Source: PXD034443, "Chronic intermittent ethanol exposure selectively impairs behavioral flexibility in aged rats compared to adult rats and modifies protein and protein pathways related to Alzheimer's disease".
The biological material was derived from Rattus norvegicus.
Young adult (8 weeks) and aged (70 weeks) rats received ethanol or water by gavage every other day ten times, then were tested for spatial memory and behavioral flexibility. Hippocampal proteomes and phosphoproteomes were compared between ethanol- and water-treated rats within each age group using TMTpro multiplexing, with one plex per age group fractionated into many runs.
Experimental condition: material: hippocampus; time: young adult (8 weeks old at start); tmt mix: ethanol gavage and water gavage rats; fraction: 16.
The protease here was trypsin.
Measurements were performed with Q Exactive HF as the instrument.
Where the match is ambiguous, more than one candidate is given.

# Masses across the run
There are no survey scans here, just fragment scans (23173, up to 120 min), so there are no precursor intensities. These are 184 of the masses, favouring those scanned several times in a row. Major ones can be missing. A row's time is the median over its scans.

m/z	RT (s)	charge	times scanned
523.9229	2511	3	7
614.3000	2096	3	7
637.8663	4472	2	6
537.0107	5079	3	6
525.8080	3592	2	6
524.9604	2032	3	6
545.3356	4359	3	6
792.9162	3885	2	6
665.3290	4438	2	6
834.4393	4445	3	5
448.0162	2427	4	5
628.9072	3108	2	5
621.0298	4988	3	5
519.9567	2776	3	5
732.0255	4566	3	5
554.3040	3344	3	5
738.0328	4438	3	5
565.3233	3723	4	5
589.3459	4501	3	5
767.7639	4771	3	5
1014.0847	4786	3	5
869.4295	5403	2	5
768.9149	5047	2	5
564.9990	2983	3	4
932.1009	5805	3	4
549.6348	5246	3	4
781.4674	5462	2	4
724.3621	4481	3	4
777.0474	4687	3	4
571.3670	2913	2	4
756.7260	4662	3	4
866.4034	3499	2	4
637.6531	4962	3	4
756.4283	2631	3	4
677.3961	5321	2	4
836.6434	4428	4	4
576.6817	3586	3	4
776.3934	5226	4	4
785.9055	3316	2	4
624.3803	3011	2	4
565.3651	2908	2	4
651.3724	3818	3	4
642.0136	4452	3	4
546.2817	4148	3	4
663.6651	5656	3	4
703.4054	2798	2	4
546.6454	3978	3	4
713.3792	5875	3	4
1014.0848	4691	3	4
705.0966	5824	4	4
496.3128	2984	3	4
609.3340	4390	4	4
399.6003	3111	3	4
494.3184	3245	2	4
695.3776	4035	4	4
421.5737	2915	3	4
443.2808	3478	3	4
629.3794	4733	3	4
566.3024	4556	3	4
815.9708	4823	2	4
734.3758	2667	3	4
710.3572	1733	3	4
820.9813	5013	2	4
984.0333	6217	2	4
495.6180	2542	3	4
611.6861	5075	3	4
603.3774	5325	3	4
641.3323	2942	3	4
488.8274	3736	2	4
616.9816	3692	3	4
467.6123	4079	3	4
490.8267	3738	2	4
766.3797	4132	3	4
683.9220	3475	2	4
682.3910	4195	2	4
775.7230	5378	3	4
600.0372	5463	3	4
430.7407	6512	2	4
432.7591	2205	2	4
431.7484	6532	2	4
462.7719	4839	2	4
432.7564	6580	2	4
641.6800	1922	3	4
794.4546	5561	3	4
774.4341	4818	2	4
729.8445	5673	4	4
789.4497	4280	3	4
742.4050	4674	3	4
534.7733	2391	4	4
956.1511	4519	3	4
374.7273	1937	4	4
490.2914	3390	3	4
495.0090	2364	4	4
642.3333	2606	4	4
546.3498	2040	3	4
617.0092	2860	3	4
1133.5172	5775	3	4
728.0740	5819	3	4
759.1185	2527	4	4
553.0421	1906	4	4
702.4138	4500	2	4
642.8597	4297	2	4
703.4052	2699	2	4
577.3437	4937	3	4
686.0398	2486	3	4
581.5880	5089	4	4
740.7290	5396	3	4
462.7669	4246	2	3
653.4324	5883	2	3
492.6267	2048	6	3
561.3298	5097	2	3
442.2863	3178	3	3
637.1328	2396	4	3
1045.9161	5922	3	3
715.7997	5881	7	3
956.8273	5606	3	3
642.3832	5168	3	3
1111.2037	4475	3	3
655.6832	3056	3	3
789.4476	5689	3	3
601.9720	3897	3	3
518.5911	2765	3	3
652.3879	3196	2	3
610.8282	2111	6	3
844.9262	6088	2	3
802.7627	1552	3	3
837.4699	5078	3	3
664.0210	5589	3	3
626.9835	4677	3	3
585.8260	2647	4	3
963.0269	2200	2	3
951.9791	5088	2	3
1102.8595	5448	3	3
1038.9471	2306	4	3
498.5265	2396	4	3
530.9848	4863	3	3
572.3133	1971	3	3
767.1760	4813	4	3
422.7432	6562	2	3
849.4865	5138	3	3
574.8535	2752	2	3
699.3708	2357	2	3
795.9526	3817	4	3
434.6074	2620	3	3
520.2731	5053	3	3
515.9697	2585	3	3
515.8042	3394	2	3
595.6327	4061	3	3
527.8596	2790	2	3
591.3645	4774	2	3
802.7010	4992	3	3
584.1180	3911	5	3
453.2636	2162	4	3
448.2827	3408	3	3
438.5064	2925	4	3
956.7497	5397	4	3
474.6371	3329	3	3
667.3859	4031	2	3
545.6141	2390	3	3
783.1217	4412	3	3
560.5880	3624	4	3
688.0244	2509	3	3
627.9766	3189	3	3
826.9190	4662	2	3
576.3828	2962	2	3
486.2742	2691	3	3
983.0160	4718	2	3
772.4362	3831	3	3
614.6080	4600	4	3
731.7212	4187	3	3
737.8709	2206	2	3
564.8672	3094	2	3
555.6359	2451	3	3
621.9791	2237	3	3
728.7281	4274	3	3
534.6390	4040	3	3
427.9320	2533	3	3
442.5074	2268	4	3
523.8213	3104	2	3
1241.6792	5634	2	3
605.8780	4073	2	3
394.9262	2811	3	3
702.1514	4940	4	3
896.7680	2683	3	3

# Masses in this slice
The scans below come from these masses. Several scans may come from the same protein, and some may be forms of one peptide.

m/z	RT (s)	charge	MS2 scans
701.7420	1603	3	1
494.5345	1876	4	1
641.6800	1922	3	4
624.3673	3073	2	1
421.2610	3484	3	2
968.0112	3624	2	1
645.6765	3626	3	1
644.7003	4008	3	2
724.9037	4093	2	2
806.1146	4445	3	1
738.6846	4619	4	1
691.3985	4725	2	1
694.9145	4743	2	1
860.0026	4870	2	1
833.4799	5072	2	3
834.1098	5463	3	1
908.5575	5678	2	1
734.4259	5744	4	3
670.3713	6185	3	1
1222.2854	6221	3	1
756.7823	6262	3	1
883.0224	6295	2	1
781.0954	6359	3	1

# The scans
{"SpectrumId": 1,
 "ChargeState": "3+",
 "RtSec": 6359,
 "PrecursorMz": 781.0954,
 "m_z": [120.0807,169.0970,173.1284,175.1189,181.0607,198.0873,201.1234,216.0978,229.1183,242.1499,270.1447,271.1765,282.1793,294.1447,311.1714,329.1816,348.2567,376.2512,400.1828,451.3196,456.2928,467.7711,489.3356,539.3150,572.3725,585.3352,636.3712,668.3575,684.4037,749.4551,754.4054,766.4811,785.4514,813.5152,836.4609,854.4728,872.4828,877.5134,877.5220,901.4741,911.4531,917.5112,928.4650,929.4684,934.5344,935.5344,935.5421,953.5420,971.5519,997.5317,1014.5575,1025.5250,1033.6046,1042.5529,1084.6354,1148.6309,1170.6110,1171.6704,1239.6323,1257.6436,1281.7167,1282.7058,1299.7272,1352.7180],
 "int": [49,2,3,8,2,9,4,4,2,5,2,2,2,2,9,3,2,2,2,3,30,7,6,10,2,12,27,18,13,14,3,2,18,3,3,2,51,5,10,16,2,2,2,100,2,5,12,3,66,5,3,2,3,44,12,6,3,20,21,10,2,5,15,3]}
Fragment annotation: y1 = 175.1189, y4 = 456.2928, y5 = 585.3352, y6 = 684.4037, y7 = 785.4514, y8 = 872.4828, y9 = 971.5519, y10 = 1084.6354, y11 = 1171.6704, y12 = 1299.7272, b2 = 539.3150, b3 = 668.3575, b5 = 929.4684, b6 = 1042.5529, b7 = 1170.6110, b8 = 1257.6436, y2-NH3 = 271.1765, y8-H2O = 854.4728, y9-H2O = 953.5420, y12-H2O = 1281.7167, y12-NH3 = 1282.7058, b5-H2O = 911.4531, b6-NH3 = 1025.5250, b8-H2O = 1239.6323, b9-H2O = 1352.7180, a5 = 901.4741, a6 = 1014.5575, int PA = 169.0970, int SI-CO = 173.1284, int QS-H2O = 198.0873, int SI = 201.1234, int QS = 216.0978, int VE = 229.1183, int IQ = 242.1499, int PAL = 282.1793, int IQS-H2O = 311.1714, int IQS = 329.1816, immonium F = 120.0807
Best match: (+304.21)-YAENFIQSIVSTVEPALR
Estimated confidence: 99%

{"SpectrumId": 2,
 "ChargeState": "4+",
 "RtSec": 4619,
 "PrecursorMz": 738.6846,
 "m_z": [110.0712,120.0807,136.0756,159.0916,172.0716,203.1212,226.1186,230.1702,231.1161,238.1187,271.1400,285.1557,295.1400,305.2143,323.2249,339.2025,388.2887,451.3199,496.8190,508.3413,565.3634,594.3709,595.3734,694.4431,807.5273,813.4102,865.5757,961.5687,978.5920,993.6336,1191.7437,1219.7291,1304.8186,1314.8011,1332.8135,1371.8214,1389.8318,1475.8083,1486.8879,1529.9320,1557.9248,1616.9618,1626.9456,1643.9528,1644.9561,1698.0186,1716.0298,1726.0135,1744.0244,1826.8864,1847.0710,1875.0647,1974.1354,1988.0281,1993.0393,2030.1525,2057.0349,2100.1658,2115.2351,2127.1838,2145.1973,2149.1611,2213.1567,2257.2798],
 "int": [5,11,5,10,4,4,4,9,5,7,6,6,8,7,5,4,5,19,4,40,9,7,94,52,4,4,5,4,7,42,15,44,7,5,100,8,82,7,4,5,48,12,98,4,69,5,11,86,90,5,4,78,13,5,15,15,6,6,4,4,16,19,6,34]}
Fragment annotation: y1 = 451.3199, y2 = 508.3413, y3 = 595.3734, y4 = 694.4431, y5 = 807.5273, y7 = 978.5920, b2 = 865.5757, b3 = 993.6336, b5 = 1219.7291, b6 = 1332.8135, b7 = 1389.8318, b8 = 1486.8879, b9 = 1557.9248, b10 = 1644.9561, b11 = 1744.0244, b12 = 1875.0647, b13 = 1974.1354, b15 = 2145.1973, y7-NH3 = 961.5687, b6-H2O = 1314.8011, b7-H2O = 1371.8214, b10-H2O = 1626.9456, b11-H2O = 1726.0135, b15-H2O = 2127.1838, a6 = 1304.8186, a9 = 1529.9320, a10 = 1616.9618, a11 = 1716.0298, a12 = 1847.0710, int GN = 172.0716, int VM-CO = 203.1212, int QP = 226.1186, int VM = 231.1161, int VGN = 271.1400, int GNL = 285.1557, int IGPA = 339.2025, whole tag = 305.2143
Best match: (+304.21)-QK(+304.21)QPEIGPASVMVGNLVSGK(+304.21)
Estimated confidence: 99%

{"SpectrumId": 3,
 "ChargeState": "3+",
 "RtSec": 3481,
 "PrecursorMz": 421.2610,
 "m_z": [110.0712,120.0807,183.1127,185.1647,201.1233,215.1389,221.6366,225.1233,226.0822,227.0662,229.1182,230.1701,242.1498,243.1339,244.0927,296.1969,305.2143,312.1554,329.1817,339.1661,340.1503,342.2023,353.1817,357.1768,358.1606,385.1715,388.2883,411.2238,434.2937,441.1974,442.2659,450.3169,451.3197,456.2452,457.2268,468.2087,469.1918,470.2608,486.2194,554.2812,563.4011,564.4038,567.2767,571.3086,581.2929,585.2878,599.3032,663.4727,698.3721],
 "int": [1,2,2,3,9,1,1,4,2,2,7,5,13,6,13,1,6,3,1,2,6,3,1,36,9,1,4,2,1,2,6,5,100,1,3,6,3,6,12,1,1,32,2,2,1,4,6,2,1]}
Fragment annotation: y1 = 451.3197, y2 = 564.4038, y3 = 663.4727, b2 = 242.1498, b3 = 357.1768, b4 = 470.2608, b5 = 599.3032, b6 = 698.3721, y1-NH3 = 434.2937, b2-NH3 = 225.1233, b3-H2O = 339.1661, b3-NH3 = 340.1503, b5-H2O = 581.2929, a3 = 329.1817, a4 = 442.2659, a5 = 571.3086, int DI-CO = 201.1233, int IE-CO = 215.1389, int DI = 229.1182, int IE = 243.1339, int QD = 244.0927, int IEV = 342.2023, int DIE = 358.1606, int DIEV = 457.2268, int QDIE = 486.2194, whole tag = 305.2143
Best match: IQDIEVLK(+304.21)
Estimated confidence: 99%

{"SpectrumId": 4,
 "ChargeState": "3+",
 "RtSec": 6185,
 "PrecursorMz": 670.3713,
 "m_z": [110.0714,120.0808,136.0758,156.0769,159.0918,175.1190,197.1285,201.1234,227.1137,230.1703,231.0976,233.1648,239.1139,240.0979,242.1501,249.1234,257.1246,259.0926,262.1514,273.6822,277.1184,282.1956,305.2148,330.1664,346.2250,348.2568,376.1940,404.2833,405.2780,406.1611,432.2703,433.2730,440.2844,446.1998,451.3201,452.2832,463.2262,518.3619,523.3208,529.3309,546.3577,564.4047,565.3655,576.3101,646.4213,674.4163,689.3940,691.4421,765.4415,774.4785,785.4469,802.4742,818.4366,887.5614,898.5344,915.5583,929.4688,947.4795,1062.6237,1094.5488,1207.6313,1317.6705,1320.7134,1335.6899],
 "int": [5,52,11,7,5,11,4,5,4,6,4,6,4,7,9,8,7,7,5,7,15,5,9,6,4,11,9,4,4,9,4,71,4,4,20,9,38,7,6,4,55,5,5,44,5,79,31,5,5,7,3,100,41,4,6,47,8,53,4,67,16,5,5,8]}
Fragment annotation: y1 = 175.1190, y2 = 262.1514, y3 = 376.1940, y4 = 463.2262, y5 = 576.3101, y6 = 689.3940, y7 = 818.4366, y8 = 947.4795, y9 = 1094.5488, y10 = 1207.6313, y11 = 1335.6899, b1 = 433.2730, b2 = 546.3577, b3 = 674.4163, b4 = 802.4742, b5 = 915.5583, b6 = 1062.6237, b8 = 1320.7134, y4-NH3 = 446.1998, y8-H2O = 929.4688, y11-H2O = 1317.6705, b2-NH3 = 529.3309, b4-NH3 = 785.4469, b5-NH3 = 898.5344, a1 = 405.2780, a2 = 518.3619, a3 = 646.4213, a4 = 774.4785, a5 = 887.5614, int LS = 201.1234, int EE-CO = 231.0976, int IQ = 242.1501, int FE-CO = 249.1234, int QQ = 257.1246, int EE = 259.0926, int FE = 277.1184, int FEE = 406.1611, immonium F = 120.0808, whole tag = 305.2148
Best match: (+304.21)-QIQQLFEEILSNSR
Estimated confidence: 99%

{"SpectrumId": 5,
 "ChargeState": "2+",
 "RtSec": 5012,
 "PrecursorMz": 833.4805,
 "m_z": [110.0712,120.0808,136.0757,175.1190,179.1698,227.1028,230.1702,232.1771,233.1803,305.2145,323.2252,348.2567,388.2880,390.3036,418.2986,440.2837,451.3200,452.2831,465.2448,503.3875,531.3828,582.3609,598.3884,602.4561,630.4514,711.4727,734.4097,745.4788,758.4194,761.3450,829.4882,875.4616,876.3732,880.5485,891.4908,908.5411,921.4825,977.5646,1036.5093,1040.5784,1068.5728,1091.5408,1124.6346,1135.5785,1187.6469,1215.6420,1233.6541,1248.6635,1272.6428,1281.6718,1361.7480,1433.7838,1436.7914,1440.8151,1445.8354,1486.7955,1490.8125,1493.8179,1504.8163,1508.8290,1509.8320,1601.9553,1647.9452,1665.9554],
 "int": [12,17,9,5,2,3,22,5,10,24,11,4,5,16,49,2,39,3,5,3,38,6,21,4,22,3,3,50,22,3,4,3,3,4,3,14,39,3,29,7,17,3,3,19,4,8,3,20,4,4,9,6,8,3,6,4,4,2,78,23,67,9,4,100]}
Fragment annotation: y1 = 451.3200, y2 = 598.3884, y3 = 758.4194, y4 = 921.4825, y5 = 1036.5093, y6 = 1135.5785, y7 = 1248.6635, b1 = 418.2986, b2 = 531.3828, b3 = 630.4514, b4 = 745.4788, b5 = 908.5411, b6 = 1068.5728, b7 = 1215.6420, a1 = 390.3036, a2 = 503.3875, a3 = 602.4561, a5 = 880.5485, a6 = 1040.5784, a7 = 1187.6469, precursor = 1665.9554, immonium F = 120.0808, immonium Y = 136.0757, whole tag = 305.2145
Best match: (+304.21)-LLVDYC(+57.02)FK(+304.21)
Estimated confidence: 99%

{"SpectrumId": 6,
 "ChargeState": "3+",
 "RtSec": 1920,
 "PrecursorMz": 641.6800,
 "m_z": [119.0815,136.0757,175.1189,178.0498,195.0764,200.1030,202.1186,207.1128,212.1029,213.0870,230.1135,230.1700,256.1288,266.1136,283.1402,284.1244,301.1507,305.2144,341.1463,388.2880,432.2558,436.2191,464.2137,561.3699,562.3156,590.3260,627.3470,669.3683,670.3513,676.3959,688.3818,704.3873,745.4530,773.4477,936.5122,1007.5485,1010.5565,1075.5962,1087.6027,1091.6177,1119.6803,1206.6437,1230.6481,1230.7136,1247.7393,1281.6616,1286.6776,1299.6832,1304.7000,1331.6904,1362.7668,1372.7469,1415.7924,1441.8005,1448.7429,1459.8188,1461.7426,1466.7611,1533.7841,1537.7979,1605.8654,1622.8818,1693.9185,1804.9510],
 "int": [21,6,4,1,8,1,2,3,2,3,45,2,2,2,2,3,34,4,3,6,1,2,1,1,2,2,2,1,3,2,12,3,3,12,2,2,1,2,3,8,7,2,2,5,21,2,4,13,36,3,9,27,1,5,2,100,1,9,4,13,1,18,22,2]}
Fragment annotation: y1 = 175.1189, y4 = 432.2558, y6 = 590.3260, y8 = 1119.6803, y9 = 1247.7393, y10 = 1362.7668, y11 = 1459.8188, y12 = 1622.8818, y13 = 1693.9185, b2 = 230.1135, b3 = 301.1507, b4 = 464.2137, y7-H2O = 669.3683, y7-NH3 = 670.3513, y9-NH3 = 1230.7136, y11-H2O = 1441.8005, y12-NH3 = 1605.8654, y14-NH3 = 1804.9510, b2-H2O = 212.1029, b2-NH3 = 213.0870, b3-H2O = 283.1402, b3-NH3 = 284.1244, a2 = 202.1186, a4 = 436.2191, int QA = 200.1030, int PGT = 256.1288, int PDQ = 341.1463, int QK(+304.21) = 561.3699, int DQK(+304.21) = 676.3959, int PDQK(+304.21) = 773.4477, immonium Y = 136.0757, whole tag = 305.2144
Best match: TQAYPDQK(+304.21)PGTSGLR
Estimated confidence: 99%

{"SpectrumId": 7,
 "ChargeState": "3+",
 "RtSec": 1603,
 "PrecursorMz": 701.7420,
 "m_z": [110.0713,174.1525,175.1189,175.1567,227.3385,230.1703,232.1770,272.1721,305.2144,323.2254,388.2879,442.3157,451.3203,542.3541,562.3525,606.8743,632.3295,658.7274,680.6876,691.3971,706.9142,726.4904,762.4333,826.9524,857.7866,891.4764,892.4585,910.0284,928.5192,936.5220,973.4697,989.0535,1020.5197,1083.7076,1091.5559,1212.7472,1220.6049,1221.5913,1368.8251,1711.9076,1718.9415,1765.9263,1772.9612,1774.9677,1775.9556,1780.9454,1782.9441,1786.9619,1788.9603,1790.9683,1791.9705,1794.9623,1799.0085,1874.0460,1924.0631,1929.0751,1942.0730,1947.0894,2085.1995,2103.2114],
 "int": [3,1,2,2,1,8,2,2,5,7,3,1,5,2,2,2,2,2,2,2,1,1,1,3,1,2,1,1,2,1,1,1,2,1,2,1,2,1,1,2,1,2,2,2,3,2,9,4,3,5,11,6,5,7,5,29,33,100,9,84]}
Fragment annotation: y1 = 451.3203, y2 2+ = 442.3157, y4 = 1083.7076, y4 2+ = 542.3541, y5 = 1212.7472, y5 2+ = 606.8743, y7 2+ = 706.9142, y9 3+ = 658.7274, b2 = 562.3525, b3 = 691.3971, b4 = 762.4333, b5 = 891.4764, b6 = 1020.5197, b7 = 1091.5559, b8 = 1220.6049, b9 2+ = 826.9524, precursor = 2103.2114, whole tag = 305.2144
Best match: EK(+304.21)EAEEAEK(+304.21)K(+304.21)
Estimated confidence: 90%

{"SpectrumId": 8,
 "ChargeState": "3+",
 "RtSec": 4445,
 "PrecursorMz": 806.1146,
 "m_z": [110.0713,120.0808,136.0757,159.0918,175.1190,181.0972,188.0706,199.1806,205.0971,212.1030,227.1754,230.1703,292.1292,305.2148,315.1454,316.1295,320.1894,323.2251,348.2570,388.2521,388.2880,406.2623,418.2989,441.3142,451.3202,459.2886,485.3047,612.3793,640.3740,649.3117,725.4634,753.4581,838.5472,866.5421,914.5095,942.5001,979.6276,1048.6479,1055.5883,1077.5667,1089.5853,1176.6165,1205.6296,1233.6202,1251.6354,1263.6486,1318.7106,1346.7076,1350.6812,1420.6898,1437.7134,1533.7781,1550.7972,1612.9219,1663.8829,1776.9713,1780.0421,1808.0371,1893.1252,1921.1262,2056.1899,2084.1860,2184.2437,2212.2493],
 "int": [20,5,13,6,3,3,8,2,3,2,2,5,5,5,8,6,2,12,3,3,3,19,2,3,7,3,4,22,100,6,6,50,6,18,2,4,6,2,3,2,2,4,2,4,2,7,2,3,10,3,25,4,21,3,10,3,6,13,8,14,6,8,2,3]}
Fragment annotation: y1 = 205.0971, y8 = 1089.5853, y9 = 1176.6165, y10 = 1263.6486, y11 = 1350.6812, y12 = 1437.7134, y13 = 1550.7972, y14 = 1663.8829, y15 = 1776.9713, b1 = 406.2623, b3 = 640.3740, b4 = 753.4581, b5 = 866.5421, b6 = 979.6276, b14 = 1808.0371, b15 = 1921.1262, b16 = 2084.1860, b17 = 2212.2493, y2-H2O = 315.1454, y2-NH3 = 316.1295, y12-NH3 = 1420.6898, y13-NH3 = 1533.7781, b2-H2O = 485.3047, b7-H2O = 1048.6479, a3 = 612.3793, a4 = 725.4634, a5 = 838.5472, a14 = 1780.0421, a15 = 1893.1252, a16 = 2056.1899, a17 = 2184.2437, int LI-CO = 199.1806, int LI = 227.1754, int YQ = 292.1292, immonium H = 110.0713, immonium Y = 136.0757, immonium W = 159.0918, whole tag = 305.2148
Best match: (+304.21)-TPHLILSSSSQRPVIYQW
Estimated confidence: 99%

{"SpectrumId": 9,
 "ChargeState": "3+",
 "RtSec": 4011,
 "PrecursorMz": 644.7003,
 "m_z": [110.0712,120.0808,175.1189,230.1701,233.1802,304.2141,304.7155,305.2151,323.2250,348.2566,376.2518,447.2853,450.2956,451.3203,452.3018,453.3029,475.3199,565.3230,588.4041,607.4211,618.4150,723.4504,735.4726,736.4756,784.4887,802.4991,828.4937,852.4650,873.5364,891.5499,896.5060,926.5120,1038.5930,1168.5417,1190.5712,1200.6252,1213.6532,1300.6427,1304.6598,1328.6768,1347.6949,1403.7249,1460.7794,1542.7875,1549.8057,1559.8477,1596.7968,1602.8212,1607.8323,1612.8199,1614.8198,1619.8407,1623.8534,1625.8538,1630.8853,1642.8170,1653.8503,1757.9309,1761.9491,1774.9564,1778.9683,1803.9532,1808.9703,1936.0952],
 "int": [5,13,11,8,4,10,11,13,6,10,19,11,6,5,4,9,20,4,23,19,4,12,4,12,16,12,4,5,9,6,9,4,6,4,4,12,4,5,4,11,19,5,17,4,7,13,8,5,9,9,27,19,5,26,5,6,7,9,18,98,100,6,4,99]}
Fragment annotation: y1 = 175.1189, y2 = 607.4211, y2 2+ = 304.2141, b1 = 376.2518, b2 = 475.3199, b3 = 588.4041, b4 = 735.4726, a1 = 348.2566, immonium F = 120.0808, whole tag = 305.2151
Best match: (+304.21)-AVLFC(+57.02)LSDDK(+304.21)R
Estimated confidence: 90%

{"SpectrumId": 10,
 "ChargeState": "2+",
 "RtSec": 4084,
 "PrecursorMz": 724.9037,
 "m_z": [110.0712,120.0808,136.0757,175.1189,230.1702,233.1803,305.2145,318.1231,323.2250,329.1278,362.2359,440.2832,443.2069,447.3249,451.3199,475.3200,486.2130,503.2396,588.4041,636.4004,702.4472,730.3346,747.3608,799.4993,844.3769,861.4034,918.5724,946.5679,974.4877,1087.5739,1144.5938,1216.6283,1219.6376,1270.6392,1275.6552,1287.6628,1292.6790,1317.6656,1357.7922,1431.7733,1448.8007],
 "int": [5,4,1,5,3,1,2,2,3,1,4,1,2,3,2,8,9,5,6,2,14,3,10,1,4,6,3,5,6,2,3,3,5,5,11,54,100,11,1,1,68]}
Fragment annotation: y1 = 175.1189, y4 = 503.2396, y6 = 747.3608, y7 = 861.4034, y8 = 974.4877, y9 = 1087.5739, b1 = 362.2359, b2 = 475.3200, b3 = 588.4041, b4 = 702.4472, b5 = 799.4993, b6 = 946.5679, y2-NH3 = 318.1231, y4-NH3 = 486.2130, y6-NH3 = 730.3346, y7-NH3 = 844.3769, a2 = 447.3249, a6 = 918.5724, precursor = 1448.8007, int PAC(+57.02) = 329.1278, immonium F = 120.0808, whole tag = 305.2145
Best match: (+304.21)-GIINPFPAC(+57.02)R
Estimated confidence: 99%

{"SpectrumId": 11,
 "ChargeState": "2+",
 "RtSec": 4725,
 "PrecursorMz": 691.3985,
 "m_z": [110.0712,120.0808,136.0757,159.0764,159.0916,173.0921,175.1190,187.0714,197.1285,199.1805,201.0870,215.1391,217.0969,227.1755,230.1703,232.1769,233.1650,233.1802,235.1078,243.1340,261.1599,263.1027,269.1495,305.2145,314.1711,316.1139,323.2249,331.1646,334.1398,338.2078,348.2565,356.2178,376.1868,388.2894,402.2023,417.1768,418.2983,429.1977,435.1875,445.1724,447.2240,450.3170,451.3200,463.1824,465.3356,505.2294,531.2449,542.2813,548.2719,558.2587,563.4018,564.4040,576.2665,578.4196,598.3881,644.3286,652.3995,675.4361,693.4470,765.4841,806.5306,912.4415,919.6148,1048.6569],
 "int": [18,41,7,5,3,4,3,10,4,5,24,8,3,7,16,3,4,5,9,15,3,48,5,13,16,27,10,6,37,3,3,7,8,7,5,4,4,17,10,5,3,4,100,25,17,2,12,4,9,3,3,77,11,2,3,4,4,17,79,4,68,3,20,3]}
Fragment annotation: y1 = 451.3200, y2 = 564.4040, y3 = 693.4470, y4 = 806.5306, y5 = 919.6148, y6 = 1048.6569, b2 = 263.1027, b3 = 334.1398, b4 = 463.1824, b5 = 576.2665, y3-H2O = 675.4361, b4-H2O = 445.1724, b5-H2O = 558.2587, a2 = 235.1078, a4 = 435.1875, a5 = 548.2719, int DA-CO = 159.0764, int AE-CO = 173.0921, int DA = 187.0714, int LL-CO = 199.1805, int AE = 201.0870, int EL-CO = 215.1391, int LL = 227.1755, int EL = 243.1340, int AEL = 314.1711, int DAE = 316.1139, int ELL-H2O = 338.2078, int ELL = 356.2178, int DAEL = 429.1977, immonium F = 120.0808, whole tag = 305.2145
Best match: FDAELLEIK(+304.21)
Estimated confidence: 99%

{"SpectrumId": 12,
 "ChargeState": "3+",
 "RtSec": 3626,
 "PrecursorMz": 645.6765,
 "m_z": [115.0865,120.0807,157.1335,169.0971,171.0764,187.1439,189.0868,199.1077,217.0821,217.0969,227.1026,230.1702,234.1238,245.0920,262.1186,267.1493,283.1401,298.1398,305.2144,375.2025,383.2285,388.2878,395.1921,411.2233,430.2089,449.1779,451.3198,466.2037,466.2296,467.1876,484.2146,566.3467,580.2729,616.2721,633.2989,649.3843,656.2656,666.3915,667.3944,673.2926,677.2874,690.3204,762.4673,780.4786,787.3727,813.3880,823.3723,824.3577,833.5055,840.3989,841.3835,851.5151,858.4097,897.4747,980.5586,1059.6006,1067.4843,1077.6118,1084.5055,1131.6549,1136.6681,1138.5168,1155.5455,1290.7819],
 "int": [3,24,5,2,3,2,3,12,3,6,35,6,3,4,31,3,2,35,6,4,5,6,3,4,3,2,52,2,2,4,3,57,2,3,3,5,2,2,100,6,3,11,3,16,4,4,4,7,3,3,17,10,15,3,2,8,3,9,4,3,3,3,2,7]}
Fragment annotation: y1 = 451.3198, y2 = 566.3467, y3 = 667.3944, y4 = 780.4786, y5 = 851.5151, y6 = 980.5586, y7 = 1077.6118, b2 = 262.1186, b3 = 375.2025, b6 = 633.2989, b7 = 690.3204, b8 = 787.3727, b9 = 858.4097, b11 = 1084.5055, b12 = 1155.5455, y3-H2O = 649.3843, y4-H2O = 762.4673, y5-H2O = 833.5055, y7-H2O = 1059.6006, b2-NH3 = 245.0920, b6-NH3 = 616.2721, b7-NH3 = 673.2926, b9-H2O = 840.3989, b9-NH3 = 841.3835, b11-NH3 = 1067.4843, b12-NH3 = 1138.5168, a2 = 234.1238, int PA = 169.0971, int TD-CO = 189.0868, int PE-CO = 199.1077, int TD = 217.0821, int PE = 227.1026, int GGPA = 283.1401, int APE = 298.1398, int PAPE = 395.1921, int PEAI = 411.2233, int PAPEA = 466.2296, immonium F = 120.0807, whole tag = 305.2144
Best match: FNISNGGPAPEAITDK(+304.21)
Estimated confidence: 99%

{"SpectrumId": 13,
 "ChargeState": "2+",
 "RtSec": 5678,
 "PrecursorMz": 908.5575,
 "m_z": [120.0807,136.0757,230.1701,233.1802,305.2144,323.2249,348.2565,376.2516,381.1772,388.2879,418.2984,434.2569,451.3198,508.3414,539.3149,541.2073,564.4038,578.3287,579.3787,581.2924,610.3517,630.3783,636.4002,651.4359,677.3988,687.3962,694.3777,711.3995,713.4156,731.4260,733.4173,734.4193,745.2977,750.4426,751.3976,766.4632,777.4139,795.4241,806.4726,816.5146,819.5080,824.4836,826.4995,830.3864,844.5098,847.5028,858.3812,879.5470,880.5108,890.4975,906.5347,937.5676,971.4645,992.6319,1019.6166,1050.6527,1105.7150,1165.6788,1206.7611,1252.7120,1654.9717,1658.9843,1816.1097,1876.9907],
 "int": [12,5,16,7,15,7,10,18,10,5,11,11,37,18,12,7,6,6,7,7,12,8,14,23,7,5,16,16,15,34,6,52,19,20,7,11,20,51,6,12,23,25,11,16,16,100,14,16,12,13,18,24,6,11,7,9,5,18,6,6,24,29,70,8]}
Fragment annotation: y1 = 451.3198, y2 = 564.4038, y3 = 651.4359, y4 = 766.4632, y5 = 879.5470, y6 = 992.6319, y7 = 1105.7150, y8 = 1206.7611, b1 = 376.2516, b2 = 539.3149, b3 = 610.3517, b4 = 711.3995, b5 = 824.4836, b6 = 937.5676, b7 = 1050.6527, b8 = 1165.6788, b9 = 1252.7120, b5-H2O = 806.4726, a1 = 348.2565, precursor = 1816.1097, immonium Y = 136.0757, whole tag = 305.2144
Best match: (+304.21)-AYATLILDSIK(+304.21)
Estimated confidence: 99%

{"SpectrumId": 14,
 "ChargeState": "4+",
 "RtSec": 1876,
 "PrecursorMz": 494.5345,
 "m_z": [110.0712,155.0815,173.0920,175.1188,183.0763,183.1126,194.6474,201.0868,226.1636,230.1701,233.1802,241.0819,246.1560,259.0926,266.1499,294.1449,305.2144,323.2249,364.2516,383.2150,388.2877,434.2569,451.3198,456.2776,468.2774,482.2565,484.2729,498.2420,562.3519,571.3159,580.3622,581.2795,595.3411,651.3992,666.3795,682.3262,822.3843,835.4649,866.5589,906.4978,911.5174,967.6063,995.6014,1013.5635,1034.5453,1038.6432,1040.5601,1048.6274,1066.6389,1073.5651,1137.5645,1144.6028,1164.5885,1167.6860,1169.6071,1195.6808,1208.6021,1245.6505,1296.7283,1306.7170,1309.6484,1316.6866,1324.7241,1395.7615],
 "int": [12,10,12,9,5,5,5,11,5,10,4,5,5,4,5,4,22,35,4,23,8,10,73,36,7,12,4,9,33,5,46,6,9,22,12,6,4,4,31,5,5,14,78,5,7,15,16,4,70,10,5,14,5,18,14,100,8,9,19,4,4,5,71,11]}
Fragment annotation: y1 = 451.3198, y1 2+ = 226.1636, y2 = 580.3622, y3 = 651.3992, b1 = 434.2569, b2 = 866.5589, b3 = 995.6014, b4 = 1066.6389, b5 = 1195.6808, b6 = 1324.7241, b7 = 1395.7615, y2-H2O = 562.3519, y6-NH3 2+ = 482.2565, b4-H2O = 1048.6274, b6-H2O = 1306.7170, a3 = 967.6063, a4 = 1038.6432, a5 = 1167.6860, a6 = 1296.7283, int EA-CO = 173.0920, int EA-H2O = 183.0763, int EA = 201.0868, int EE-H2O = 241.0819, int EE = 259.0926, whole tag = 305.2144
Best match: (+304.21)-EK(+304.21)EAEEAEK(+304.21)
Estimated confidence: 99%

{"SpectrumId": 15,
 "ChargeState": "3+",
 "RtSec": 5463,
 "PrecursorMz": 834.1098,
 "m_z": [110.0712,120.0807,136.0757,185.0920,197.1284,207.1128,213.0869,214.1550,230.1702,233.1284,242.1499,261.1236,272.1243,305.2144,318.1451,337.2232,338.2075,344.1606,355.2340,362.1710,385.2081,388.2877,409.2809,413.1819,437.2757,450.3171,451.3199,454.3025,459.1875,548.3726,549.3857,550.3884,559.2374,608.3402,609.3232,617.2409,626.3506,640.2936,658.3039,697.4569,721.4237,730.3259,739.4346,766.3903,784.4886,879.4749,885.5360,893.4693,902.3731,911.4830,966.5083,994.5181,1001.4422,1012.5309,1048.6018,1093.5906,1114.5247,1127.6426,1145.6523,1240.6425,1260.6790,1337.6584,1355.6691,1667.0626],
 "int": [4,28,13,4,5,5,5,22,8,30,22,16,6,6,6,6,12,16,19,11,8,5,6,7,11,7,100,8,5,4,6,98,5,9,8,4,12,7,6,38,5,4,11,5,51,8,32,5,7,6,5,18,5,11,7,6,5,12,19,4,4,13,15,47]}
Fragment annotation: y1 = 451.3199, y2 = 550.3884, y3 = 697.4569, y4 = 784.4886, y5 = 885.5360, y6 = 1048.6018, y7 = 1145.6523, y8 = 1260.6790, b2 = 242.1499, b3 = 355.2340, b4 = 454.3025, b6 = 626.3506, b7 = 739.4346, b9 = 911.4830, b10 = 1012.5309, b12 = 1240.6425, b13 = 1355.6691, y7-H2O = 1127.6426, b3-H2O = 337.2232, b3-NH3 = 338.2075, b4-NH3 = 437.2757, b6-H2O = 608.3402, b6-NH3 = 609.3232, b7-H2O = 721.4237, b9-H2O = 893.4693, b10-H2O = 994.5181, b11-H2O = 1093.5906, b13-H2O = 1337.6584, a2 = 214.1550, int DP-CO = 185.0920, int DP = 213.0869, int PY-CO = 233.1284, int PY = 261.1236, int VGD = 272.1243, int PYT-H2O = 344.1606, int PYT = 362.1710, int LVGD = 385.2081, immonium F = 120.0807, immonium Y = 136.0757, whole tag = 305.2144
Best match: QILVGDIGDTVEDPYTSFVK(+304.21)
Estimated confidence: 99%

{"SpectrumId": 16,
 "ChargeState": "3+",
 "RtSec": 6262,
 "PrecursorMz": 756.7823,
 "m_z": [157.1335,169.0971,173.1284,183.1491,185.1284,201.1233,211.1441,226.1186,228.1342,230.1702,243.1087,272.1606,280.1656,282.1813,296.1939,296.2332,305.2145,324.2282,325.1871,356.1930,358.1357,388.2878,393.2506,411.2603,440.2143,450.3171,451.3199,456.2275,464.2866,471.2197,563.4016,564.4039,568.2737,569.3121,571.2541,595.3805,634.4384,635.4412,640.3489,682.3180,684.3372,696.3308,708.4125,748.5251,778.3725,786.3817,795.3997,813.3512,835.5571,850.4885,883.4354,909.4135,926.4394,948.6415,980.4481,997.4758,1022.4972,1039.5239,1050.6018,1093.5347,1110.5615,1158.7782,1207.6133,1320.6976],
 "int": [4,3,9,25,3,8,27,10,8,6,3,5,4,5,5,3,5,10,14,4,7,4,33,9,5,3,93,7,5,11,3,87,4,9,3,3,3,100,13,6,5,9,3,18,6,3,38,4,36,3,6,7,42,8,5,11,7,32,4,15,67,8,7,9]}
Fragment annotation: y1 = 451.3199, y2 = 564.4039, y3 = 635.4412, y4 = 748.5251, y5 = 835.5571, y6 = 948.6415, y8 = 1158.7782, b2 = 228.1342, b3 = 356.1930, b4 = 471.2197, b5 = 568.2737, b6 = 696.3308, b7 = 795.3997, b8 = 926.4394, b9 = 1039.5239, b10 = 1110.5615, b11 = 1207.6133, b12 = 1320.6976, b7-NH3 = 778.3725, b8-NH3 = 909.4135, b9-NH3 = 1022.4972, b10-NH3 = 1093.5347, int LA-CO = 157.1335, int AP = 169.0971, int IS-CO = 173.1284, int PL-CO = 183.1491, int LA = 185.1284, int IS = 201.1233, int PL = 211.1441, int PQ = 226.1186, int NQ = 243.1087, int SIA = 272.1606, int LAP = 282.1813, int PLI = 324.2282, int PQV = 325.1871, int NQD = 358.1357, int PLIS = 411.2603, int DPQV = 440.2143, int PQVM = 456.2275, int PQVML = 569.3121, int PLISIA = 595.3805, int PQVMLA = 640.3489, whole tag = 305.2145
Best match: INQDPQVMLAPLISIALK(+304.21)
Estimated confidence: 99%

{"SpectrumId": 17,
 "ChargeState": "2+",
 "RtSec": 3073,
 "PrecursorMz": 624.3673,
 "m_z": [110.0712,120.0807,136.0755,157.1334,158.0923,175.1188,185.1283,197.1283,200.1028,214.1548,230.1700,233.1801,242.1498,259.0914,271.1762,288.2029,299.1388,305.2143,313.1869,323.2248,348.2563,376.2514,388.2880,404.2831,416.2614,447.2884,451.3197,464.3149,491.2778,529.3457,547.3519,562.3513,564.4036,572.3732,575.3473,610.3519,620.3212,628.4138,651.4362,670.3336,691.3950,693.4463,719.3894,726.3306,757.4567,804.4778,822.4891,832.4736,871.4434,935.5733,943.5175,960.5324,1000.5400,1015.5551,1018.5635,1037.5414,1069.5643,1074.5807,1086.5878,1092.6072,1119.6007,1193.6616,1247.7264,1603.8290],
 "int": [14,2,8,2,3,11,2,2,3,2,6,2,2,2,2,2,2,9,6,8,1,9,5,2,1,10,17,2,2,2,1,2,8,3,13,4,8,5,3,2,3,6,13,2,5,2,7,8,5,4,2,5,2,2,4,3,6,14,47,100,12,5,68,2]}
Fragment annotation: y1 = 175.1188, y2 = 288.2029, y3 = 416.2614, y4 = 529.3457, y5 = 628.4138, y6 = 757.4567, b2 = 491.2778, b3 = 620.3212, b4 = 719.3894, b5 = 832.4736, b6 = 960.5324, y1-NH3 = 158.0923, y2-NH3 = 271.1762, a4 = 691.3950, a5 = 804.4778, precursor = 1247.7264, whole tag = 305.2143
Best match: (+304.21)-GEEVIQLR
Estimated confidence: 90%

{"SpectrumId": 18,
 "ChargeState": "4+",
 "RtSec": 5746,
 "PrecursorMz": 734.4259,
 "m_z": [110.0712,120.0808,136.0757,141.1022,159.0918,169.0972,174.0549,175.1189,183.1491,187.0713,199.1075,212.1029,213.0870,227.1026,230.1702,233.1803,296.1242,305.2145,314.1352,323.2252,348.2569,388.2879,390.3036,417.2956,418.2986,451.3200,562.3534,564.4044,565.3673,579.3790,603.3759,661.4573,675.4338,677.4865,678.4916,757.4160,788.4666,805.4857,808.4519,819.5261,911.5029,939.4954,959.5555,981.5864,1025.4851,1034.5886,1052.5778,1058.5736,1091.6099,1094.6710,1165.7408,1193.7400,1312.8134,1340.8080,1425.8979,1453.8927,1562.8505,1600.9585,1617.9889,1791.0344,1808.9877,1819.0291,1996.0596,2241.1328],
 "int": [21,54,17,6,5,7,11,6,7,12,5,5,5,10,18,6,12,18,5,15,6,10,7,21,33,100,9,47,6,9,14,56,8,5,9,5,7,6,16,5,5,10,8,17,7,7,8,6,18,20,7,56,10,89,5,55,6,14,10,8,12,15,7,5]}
Fragment annotation: y1 = 451.3200, y2 = 564.4044, y3 = 661.4573, y5 = 819.5261, b3 = 981.5864, b4 = 1094.6710, b5 = 1193.7400, b6 = 1340.8080, b7 = 1453.8927, b8 = 1600.9585, b9 = 1819.0291, a5 = 1165.7408, a6 = 1312.8134, a7 = 1425.8979, a9 = 1791.0344, int AP-CO = 141.1022, int AP = 169.0972, int PE-CO = 199.1075, int PE = 227.1026, int PES-H2O = 296.1242, int PES = 314.1352, immonium F = 120.0808, immonium W = 159.0918, whole tag = 305.2145
Best match: (+304.21)-K(+304.21)EDLVFIFW(+31.99)APESAPLK(+304.21)
Estimated confidence: 90%

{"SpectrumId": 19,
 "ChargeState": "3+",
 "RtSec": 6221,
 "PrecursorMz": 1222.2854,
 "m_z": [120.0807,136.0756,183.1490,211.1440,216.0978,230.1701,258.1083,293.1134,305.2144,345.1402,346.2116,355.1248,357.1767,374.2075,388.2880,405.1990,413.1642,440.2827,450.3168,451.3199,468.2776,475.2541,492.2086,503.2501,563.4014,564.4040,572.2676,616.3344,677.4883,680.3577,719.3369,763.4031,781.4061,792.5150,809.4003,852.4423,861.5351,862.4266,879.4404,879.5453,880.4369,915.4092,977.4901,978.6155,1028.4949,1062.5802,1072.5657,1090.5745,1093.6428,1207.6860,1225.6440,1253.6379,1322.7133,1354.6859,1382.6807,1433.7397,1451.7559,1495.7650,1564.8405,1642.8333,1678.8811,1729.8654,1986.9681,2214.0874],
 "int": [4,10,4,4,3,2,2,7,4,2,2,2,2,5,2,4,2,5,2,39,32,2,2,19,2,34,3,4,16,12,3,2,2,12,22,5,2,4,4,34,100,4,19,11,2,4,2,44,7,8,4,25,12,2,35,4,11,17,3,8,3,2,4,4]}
Fragment annotation: y1 = 451.3199, y2 = 564.4040, y3 = 677.4883, y4 = 792.5150, y5 = 879.5453, y6 = 978.6155, y7 = 1093.6428, y8 = 1207.6860, y9 = 1322.7133, y10 = 1451.7559, y11 = 1564.8405, y12 = 1678.8811, b1 = 468.2776, b3 = 680.3577, b4 = 809.4003, b5 = 880.4369, b6 = 977.4901, b7 = 1090.5745, b8 = 1253.6379, b9 = 1382.6807, b10 = 1495.7650, b11 = 1642.8333, b12 = 1729.8654, b14 = 1986.9681, b16 = 2214.0874, y5-H2O = 861.5351, y10-H2O = 1433.7397, b5-H2O = 862.4266, b7-H2O = 1072.5657, a4 = 781.4061, a5 = 852.4423, a7 = 1062.5802, a8 = 1225.6440, a9 = 1354.6859, int PL-CO = 183.1490, int PL = 211.1440, int SQ = 216.0978, int QE = 258.1083, int YE = 293.1134, int SQE = 345.1402, int ENL = 357.1767, int PLY = 374.2075, int PDEA = 413.1642, int FSQE = 492.2086, int PLYE = 503.2501, int PLYEI = 616.3344, int PLYEIF = 763.4031, immonium F = 120.0807, immonium Y = 136.0756, whole tag = 305.2144
Best match: (+304.21)-YPDEAPLYEIFSQENLEDNDVSDILK(+304.21)
Estimated confidence: 99%

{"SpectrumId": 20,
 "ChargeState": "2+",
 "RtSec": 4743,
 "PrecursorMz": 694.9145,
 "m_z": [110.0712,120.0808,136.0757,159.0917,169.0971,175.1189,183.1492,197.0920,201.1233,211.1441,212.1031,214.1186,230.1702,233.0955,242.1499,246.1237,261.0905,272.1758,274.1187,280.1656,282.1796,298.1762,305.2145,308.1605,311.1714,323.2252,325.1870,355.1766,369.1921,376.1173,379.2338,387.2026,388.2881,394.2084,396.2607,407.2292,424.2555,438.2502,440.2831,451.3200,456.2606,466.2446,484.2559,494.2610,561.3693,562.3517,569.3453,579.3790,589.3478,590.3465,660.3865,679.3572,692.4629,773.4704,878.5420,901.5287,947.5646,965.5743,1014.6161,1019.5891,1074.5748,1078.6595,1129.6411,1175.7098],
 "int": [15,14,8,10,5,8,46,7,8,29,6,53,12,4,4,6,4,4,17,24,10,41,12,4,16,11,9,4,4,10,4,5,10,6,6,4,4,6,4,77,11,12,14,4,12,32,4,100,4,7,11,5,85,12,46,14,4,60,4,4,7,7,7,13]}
Fragment annotation: y1 = 451.3200, y2 = 579.3790, y3 = 692.4629, y4 = 878.5420, y5 = 965.5743, y6 = 1078.6595, y7 = 1175.7098, b2 = 214.1186, b3 = 311.1714, b4 = 424.2555, y2-H2O = 561.3693, y2-NH3 = 562.3517, y5-H2O = 947.5646, b2-NH3 = 197.0920, b4-NH3 = 407.2292, b5-NH3 = 494.2610, b6-H2O = 679.3572, a4 = 396.2607, int PL-CO = 183.1492, int LS = 201.1233, int PL = 211.1441, int NP = 212.1031, int IQ = 242.1499, int SW-CO = 246.1237, int SW = 274.1187, int PLS-H2O = 280.1656, int PLS = 298.1762, int NPL = 325.1870, int LSW-H2O = 369.1921, int LSW = 387.2026, int PLSW = 484.2559, immonium W = 159.0917, whole tag = 305.2145
Best match: VNPLSWIQK(+304.21)
Estimated confidence: 99%

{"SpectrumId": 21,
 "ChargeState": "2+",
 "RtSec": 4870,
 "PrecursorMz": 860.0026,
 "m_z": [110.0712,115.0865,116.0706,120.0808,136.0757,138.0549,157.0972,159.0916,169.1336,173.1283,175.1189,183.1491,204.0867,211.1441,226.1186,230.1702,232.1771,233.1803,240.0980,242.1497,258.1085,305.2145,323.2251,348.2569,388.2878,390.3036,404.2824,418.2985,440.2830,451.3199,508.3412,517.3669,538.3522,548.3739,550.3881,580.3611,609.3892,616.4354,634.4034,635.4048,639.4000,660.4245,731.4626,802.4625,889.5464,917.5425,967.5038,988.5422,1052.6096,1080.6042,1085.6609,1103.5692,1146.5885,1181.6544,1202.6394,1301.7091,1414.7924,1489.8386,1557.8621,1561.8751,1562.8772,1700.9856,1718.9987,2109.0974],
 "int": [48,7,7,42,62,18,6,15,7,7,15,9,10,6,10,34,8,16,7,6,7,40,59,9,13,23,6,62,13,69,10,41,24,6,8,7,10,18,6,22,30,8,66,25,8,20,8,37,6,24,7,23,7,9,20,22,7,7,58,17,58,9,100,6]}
Fragment annotation: y1 = 451.3199, y2 = 538.3522, y3 = 639.4000, y4 = 802.4625, y5 = 988.5422, y6 = 1103.5692, y7 = 1202.6394, y8 = 1301.7091, b1 = 418.2985, b2 = 517.3669, b3 = 616.4354, b4 = 731.4626, b5 = 917.5425, b6 = 1080.6042, b7 = 1181.6544, a1 = 390.3036, a5 = 889.5464, a6 = 1052.6096, precursor = 1718.9987, immonium Y = 136.0757, immonium W = 159.0916, whole tag = 305.2145
Best match: (+304.21)-IVVDWYTSK(+304.21)
Estimated confidence: 99%

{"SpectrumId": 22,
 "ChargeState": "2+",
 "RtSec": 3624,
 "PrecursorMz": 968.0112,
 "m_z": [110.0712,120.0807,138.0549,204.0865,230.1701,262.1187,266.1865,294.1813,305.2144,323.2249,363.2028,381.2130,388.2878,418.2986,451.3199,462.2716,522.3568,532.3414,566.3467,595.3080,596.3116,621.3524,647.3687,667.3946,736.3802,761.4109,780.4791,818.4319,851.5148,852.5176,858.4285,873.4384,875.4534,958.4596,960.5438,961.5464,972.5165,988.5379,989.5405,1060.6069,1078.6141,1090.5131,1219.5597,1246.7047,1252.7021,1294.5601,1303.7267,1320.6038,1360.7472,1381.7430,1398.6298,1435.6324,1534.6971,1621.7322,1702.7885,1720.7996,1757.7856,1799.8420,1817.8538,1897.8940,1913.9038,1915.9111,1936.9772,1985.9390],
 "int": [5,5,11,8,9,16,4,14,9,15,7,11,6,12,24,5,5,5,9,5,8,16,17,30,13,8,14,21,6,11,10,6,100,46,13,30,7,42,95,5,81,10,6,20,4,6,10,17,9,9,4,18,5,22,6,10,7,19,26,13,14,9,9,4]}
The same neutral mass as scan 12, in a different charge state and at about the same time. The peaks in common include scan 12's b2, y1, y2, y3, y4 and y5.
Fragment annotation: y1 = 451.3199, y2 = 566.3467, y3 = 667.3946, y4 = 780.4791, y5 = 851.5148, b2 = 262.1187, immonium F = 120.0807, whole tag = 305.2144
Best match: FNISNGGPAPEAITDK(+304.21)
Estimated confidence: 90%

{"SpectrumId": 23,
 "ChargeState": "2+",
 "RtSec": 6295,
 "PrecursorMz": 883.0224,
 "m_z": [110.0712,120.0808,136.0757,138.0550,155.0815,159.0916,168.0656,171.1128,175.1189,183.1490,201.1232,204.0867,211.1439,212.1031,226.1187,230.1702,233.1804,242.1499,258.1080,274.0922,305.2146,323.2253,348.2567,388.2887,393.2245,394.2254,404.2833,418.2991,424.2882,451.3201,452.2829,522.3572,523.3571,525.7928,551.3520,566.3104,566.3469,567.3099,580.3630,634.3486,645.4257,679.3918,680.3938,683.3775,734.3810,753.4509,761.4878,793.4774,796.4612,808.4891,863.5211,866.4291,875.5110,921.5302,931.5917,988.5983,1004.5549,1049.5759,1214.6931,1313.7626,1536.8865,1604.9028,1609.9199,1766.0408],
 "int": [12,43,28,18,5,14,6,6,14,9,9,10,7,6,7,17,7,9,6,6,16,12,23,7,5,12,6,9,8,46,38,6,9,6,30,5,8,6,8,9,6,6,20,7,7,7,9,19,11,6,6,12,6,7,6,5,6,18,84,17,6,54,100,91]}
Fragment annotation: y1 = 175.1189, y10 = 1004.5549, y12 = 1214.6931, y13 = 1313.7626, b1 = 452.2829, b2 = 551.3520, b4 = 761.4878, b6 = 931.5917, a1 = 424.2882, a2 = 523.3571, int GLA = 242.1499, immonium F = 120.0808, whole tag = 305.2146
Best match: (+304.21)-FVPIIGLAMSLSGR
Estimated confidence: 90%

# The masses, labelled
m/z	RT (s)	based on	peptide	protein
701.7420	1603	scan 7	EK(+304.21)EAEEAEK(+304.21)K(+304.21)	Rwdd1
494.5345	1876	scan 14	(+304.21)-EK(+304.21)EAEEAEK(+304.21)	Rwdd1
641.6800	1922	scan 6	TQAYPDQK(+304.21)PGTSGLR	Pgm1
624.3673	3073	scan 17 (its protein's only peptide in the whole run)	(+304.21)-GEEVIQLR	Dcc (rests on one peptide)
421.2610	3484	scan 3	IQDIEVLK(+304.21)	Lgi1
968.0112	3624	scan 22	FNISNGGPAPEAITDK(+304.21)	Pgm1
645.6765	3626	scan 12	FNISNGGPAPEAITDK(+304.21)	Pgm1
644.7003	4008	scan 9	(+304.21)-AVLFC(+57.02)LSDDK(+304.21)R	a variant or close relative of Cfl1
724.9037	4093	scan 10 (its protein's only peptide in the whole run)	(+304.21)-GIINPFPAC(+57.02)R	Kif21a (rests on one peptide)
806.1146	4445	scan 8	(+304.21)-TPHLILSSSSQRPVIYQW	Lgi1
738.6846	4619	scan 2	(+304.21)-QK(+304.21)QPEIGPASVMVGNLVSGK(+304.21)	Dip2c
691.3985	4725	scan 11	FDAELLEIK(+304.21)	Rwdd1
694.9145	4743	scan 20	VNPLSWIQK(+304.21)	Dip2c
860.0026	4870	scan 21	(+304.21)-IVVDWYTSK(+304.21)	Sacs
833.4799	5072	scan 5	(+304.21)-LLVDYC(+57.02)FK(+304.21)	Sacs
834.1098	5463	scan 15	QILVGDIGDTVEDPYTSFVK(+304.21)	a variant or close relative of Cfl1
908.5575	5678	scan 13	(+304.21)-AYATLILDSIK(+304.21)	Sacs
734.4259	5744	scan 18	(+304.21)-K(+304.21)EDLVFIFW(+31.99)APESAPLK(+304.21)	Cfl1
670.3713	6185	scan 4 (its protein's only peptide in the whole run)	(+304.21)-QIQQLFEEILSNSR	Fbxo33 (rests on one peptide)
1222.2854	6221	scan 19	(+304.21)-YPDEAPLYEIFSQENLEDNDVSDILK(+304.21)	Rwdd1
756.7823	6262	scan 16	INQDPQVMLAPLISIALK(+304.21)	Pgm1
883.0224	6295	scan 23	(+304.21)-FVPIIGLAMSLSGR	Sacs
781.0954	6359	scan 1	(+304.21)-YAENFIQSIVSTVEPALR	Pgm1

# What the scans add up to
- Scans 1, 6, 12, 16 and 22: 4 peptides of Phosphoglucomutase-1 (Pgm1, P38652). These scans cover residues 9-23, 35-52, 131-146 and 528-545 of its 562 residues.
- Scans 2 and 20: 2 peptides of Disco-interacting protein 2 homolog C (Dip2c, D3ZZB0). These scans cover residues 628-636 and 984-1003 of its 1616 residues.
- Scans 3 and 8: 2 peptides of Leucine-rich glioma-inactivated protein 1 (Lgi1, Q8K4Y5). These scans cover residues 321-328 and 396-413 of its 557 residues.
- Scans 5, 13, 21 and 23: 4 peptides of Sacsin (Sacs, D4A1D3). These scans cover residues 415-428, 502-512, 1240-1248 and 3144-3151 of its 4590 residues.
- Scans 7, 11, 14 and 19: 4 peptides of RWD domain-containing protein 1 (Rwdd1, Q99ND9). These scans cover residues 60-85, 130-139 and 158-166 of its 243 residues.
- Scans 9, 15 and 18: 3 peptides of Cofilin-1 (Cfl1, P45592) or of its close relatives.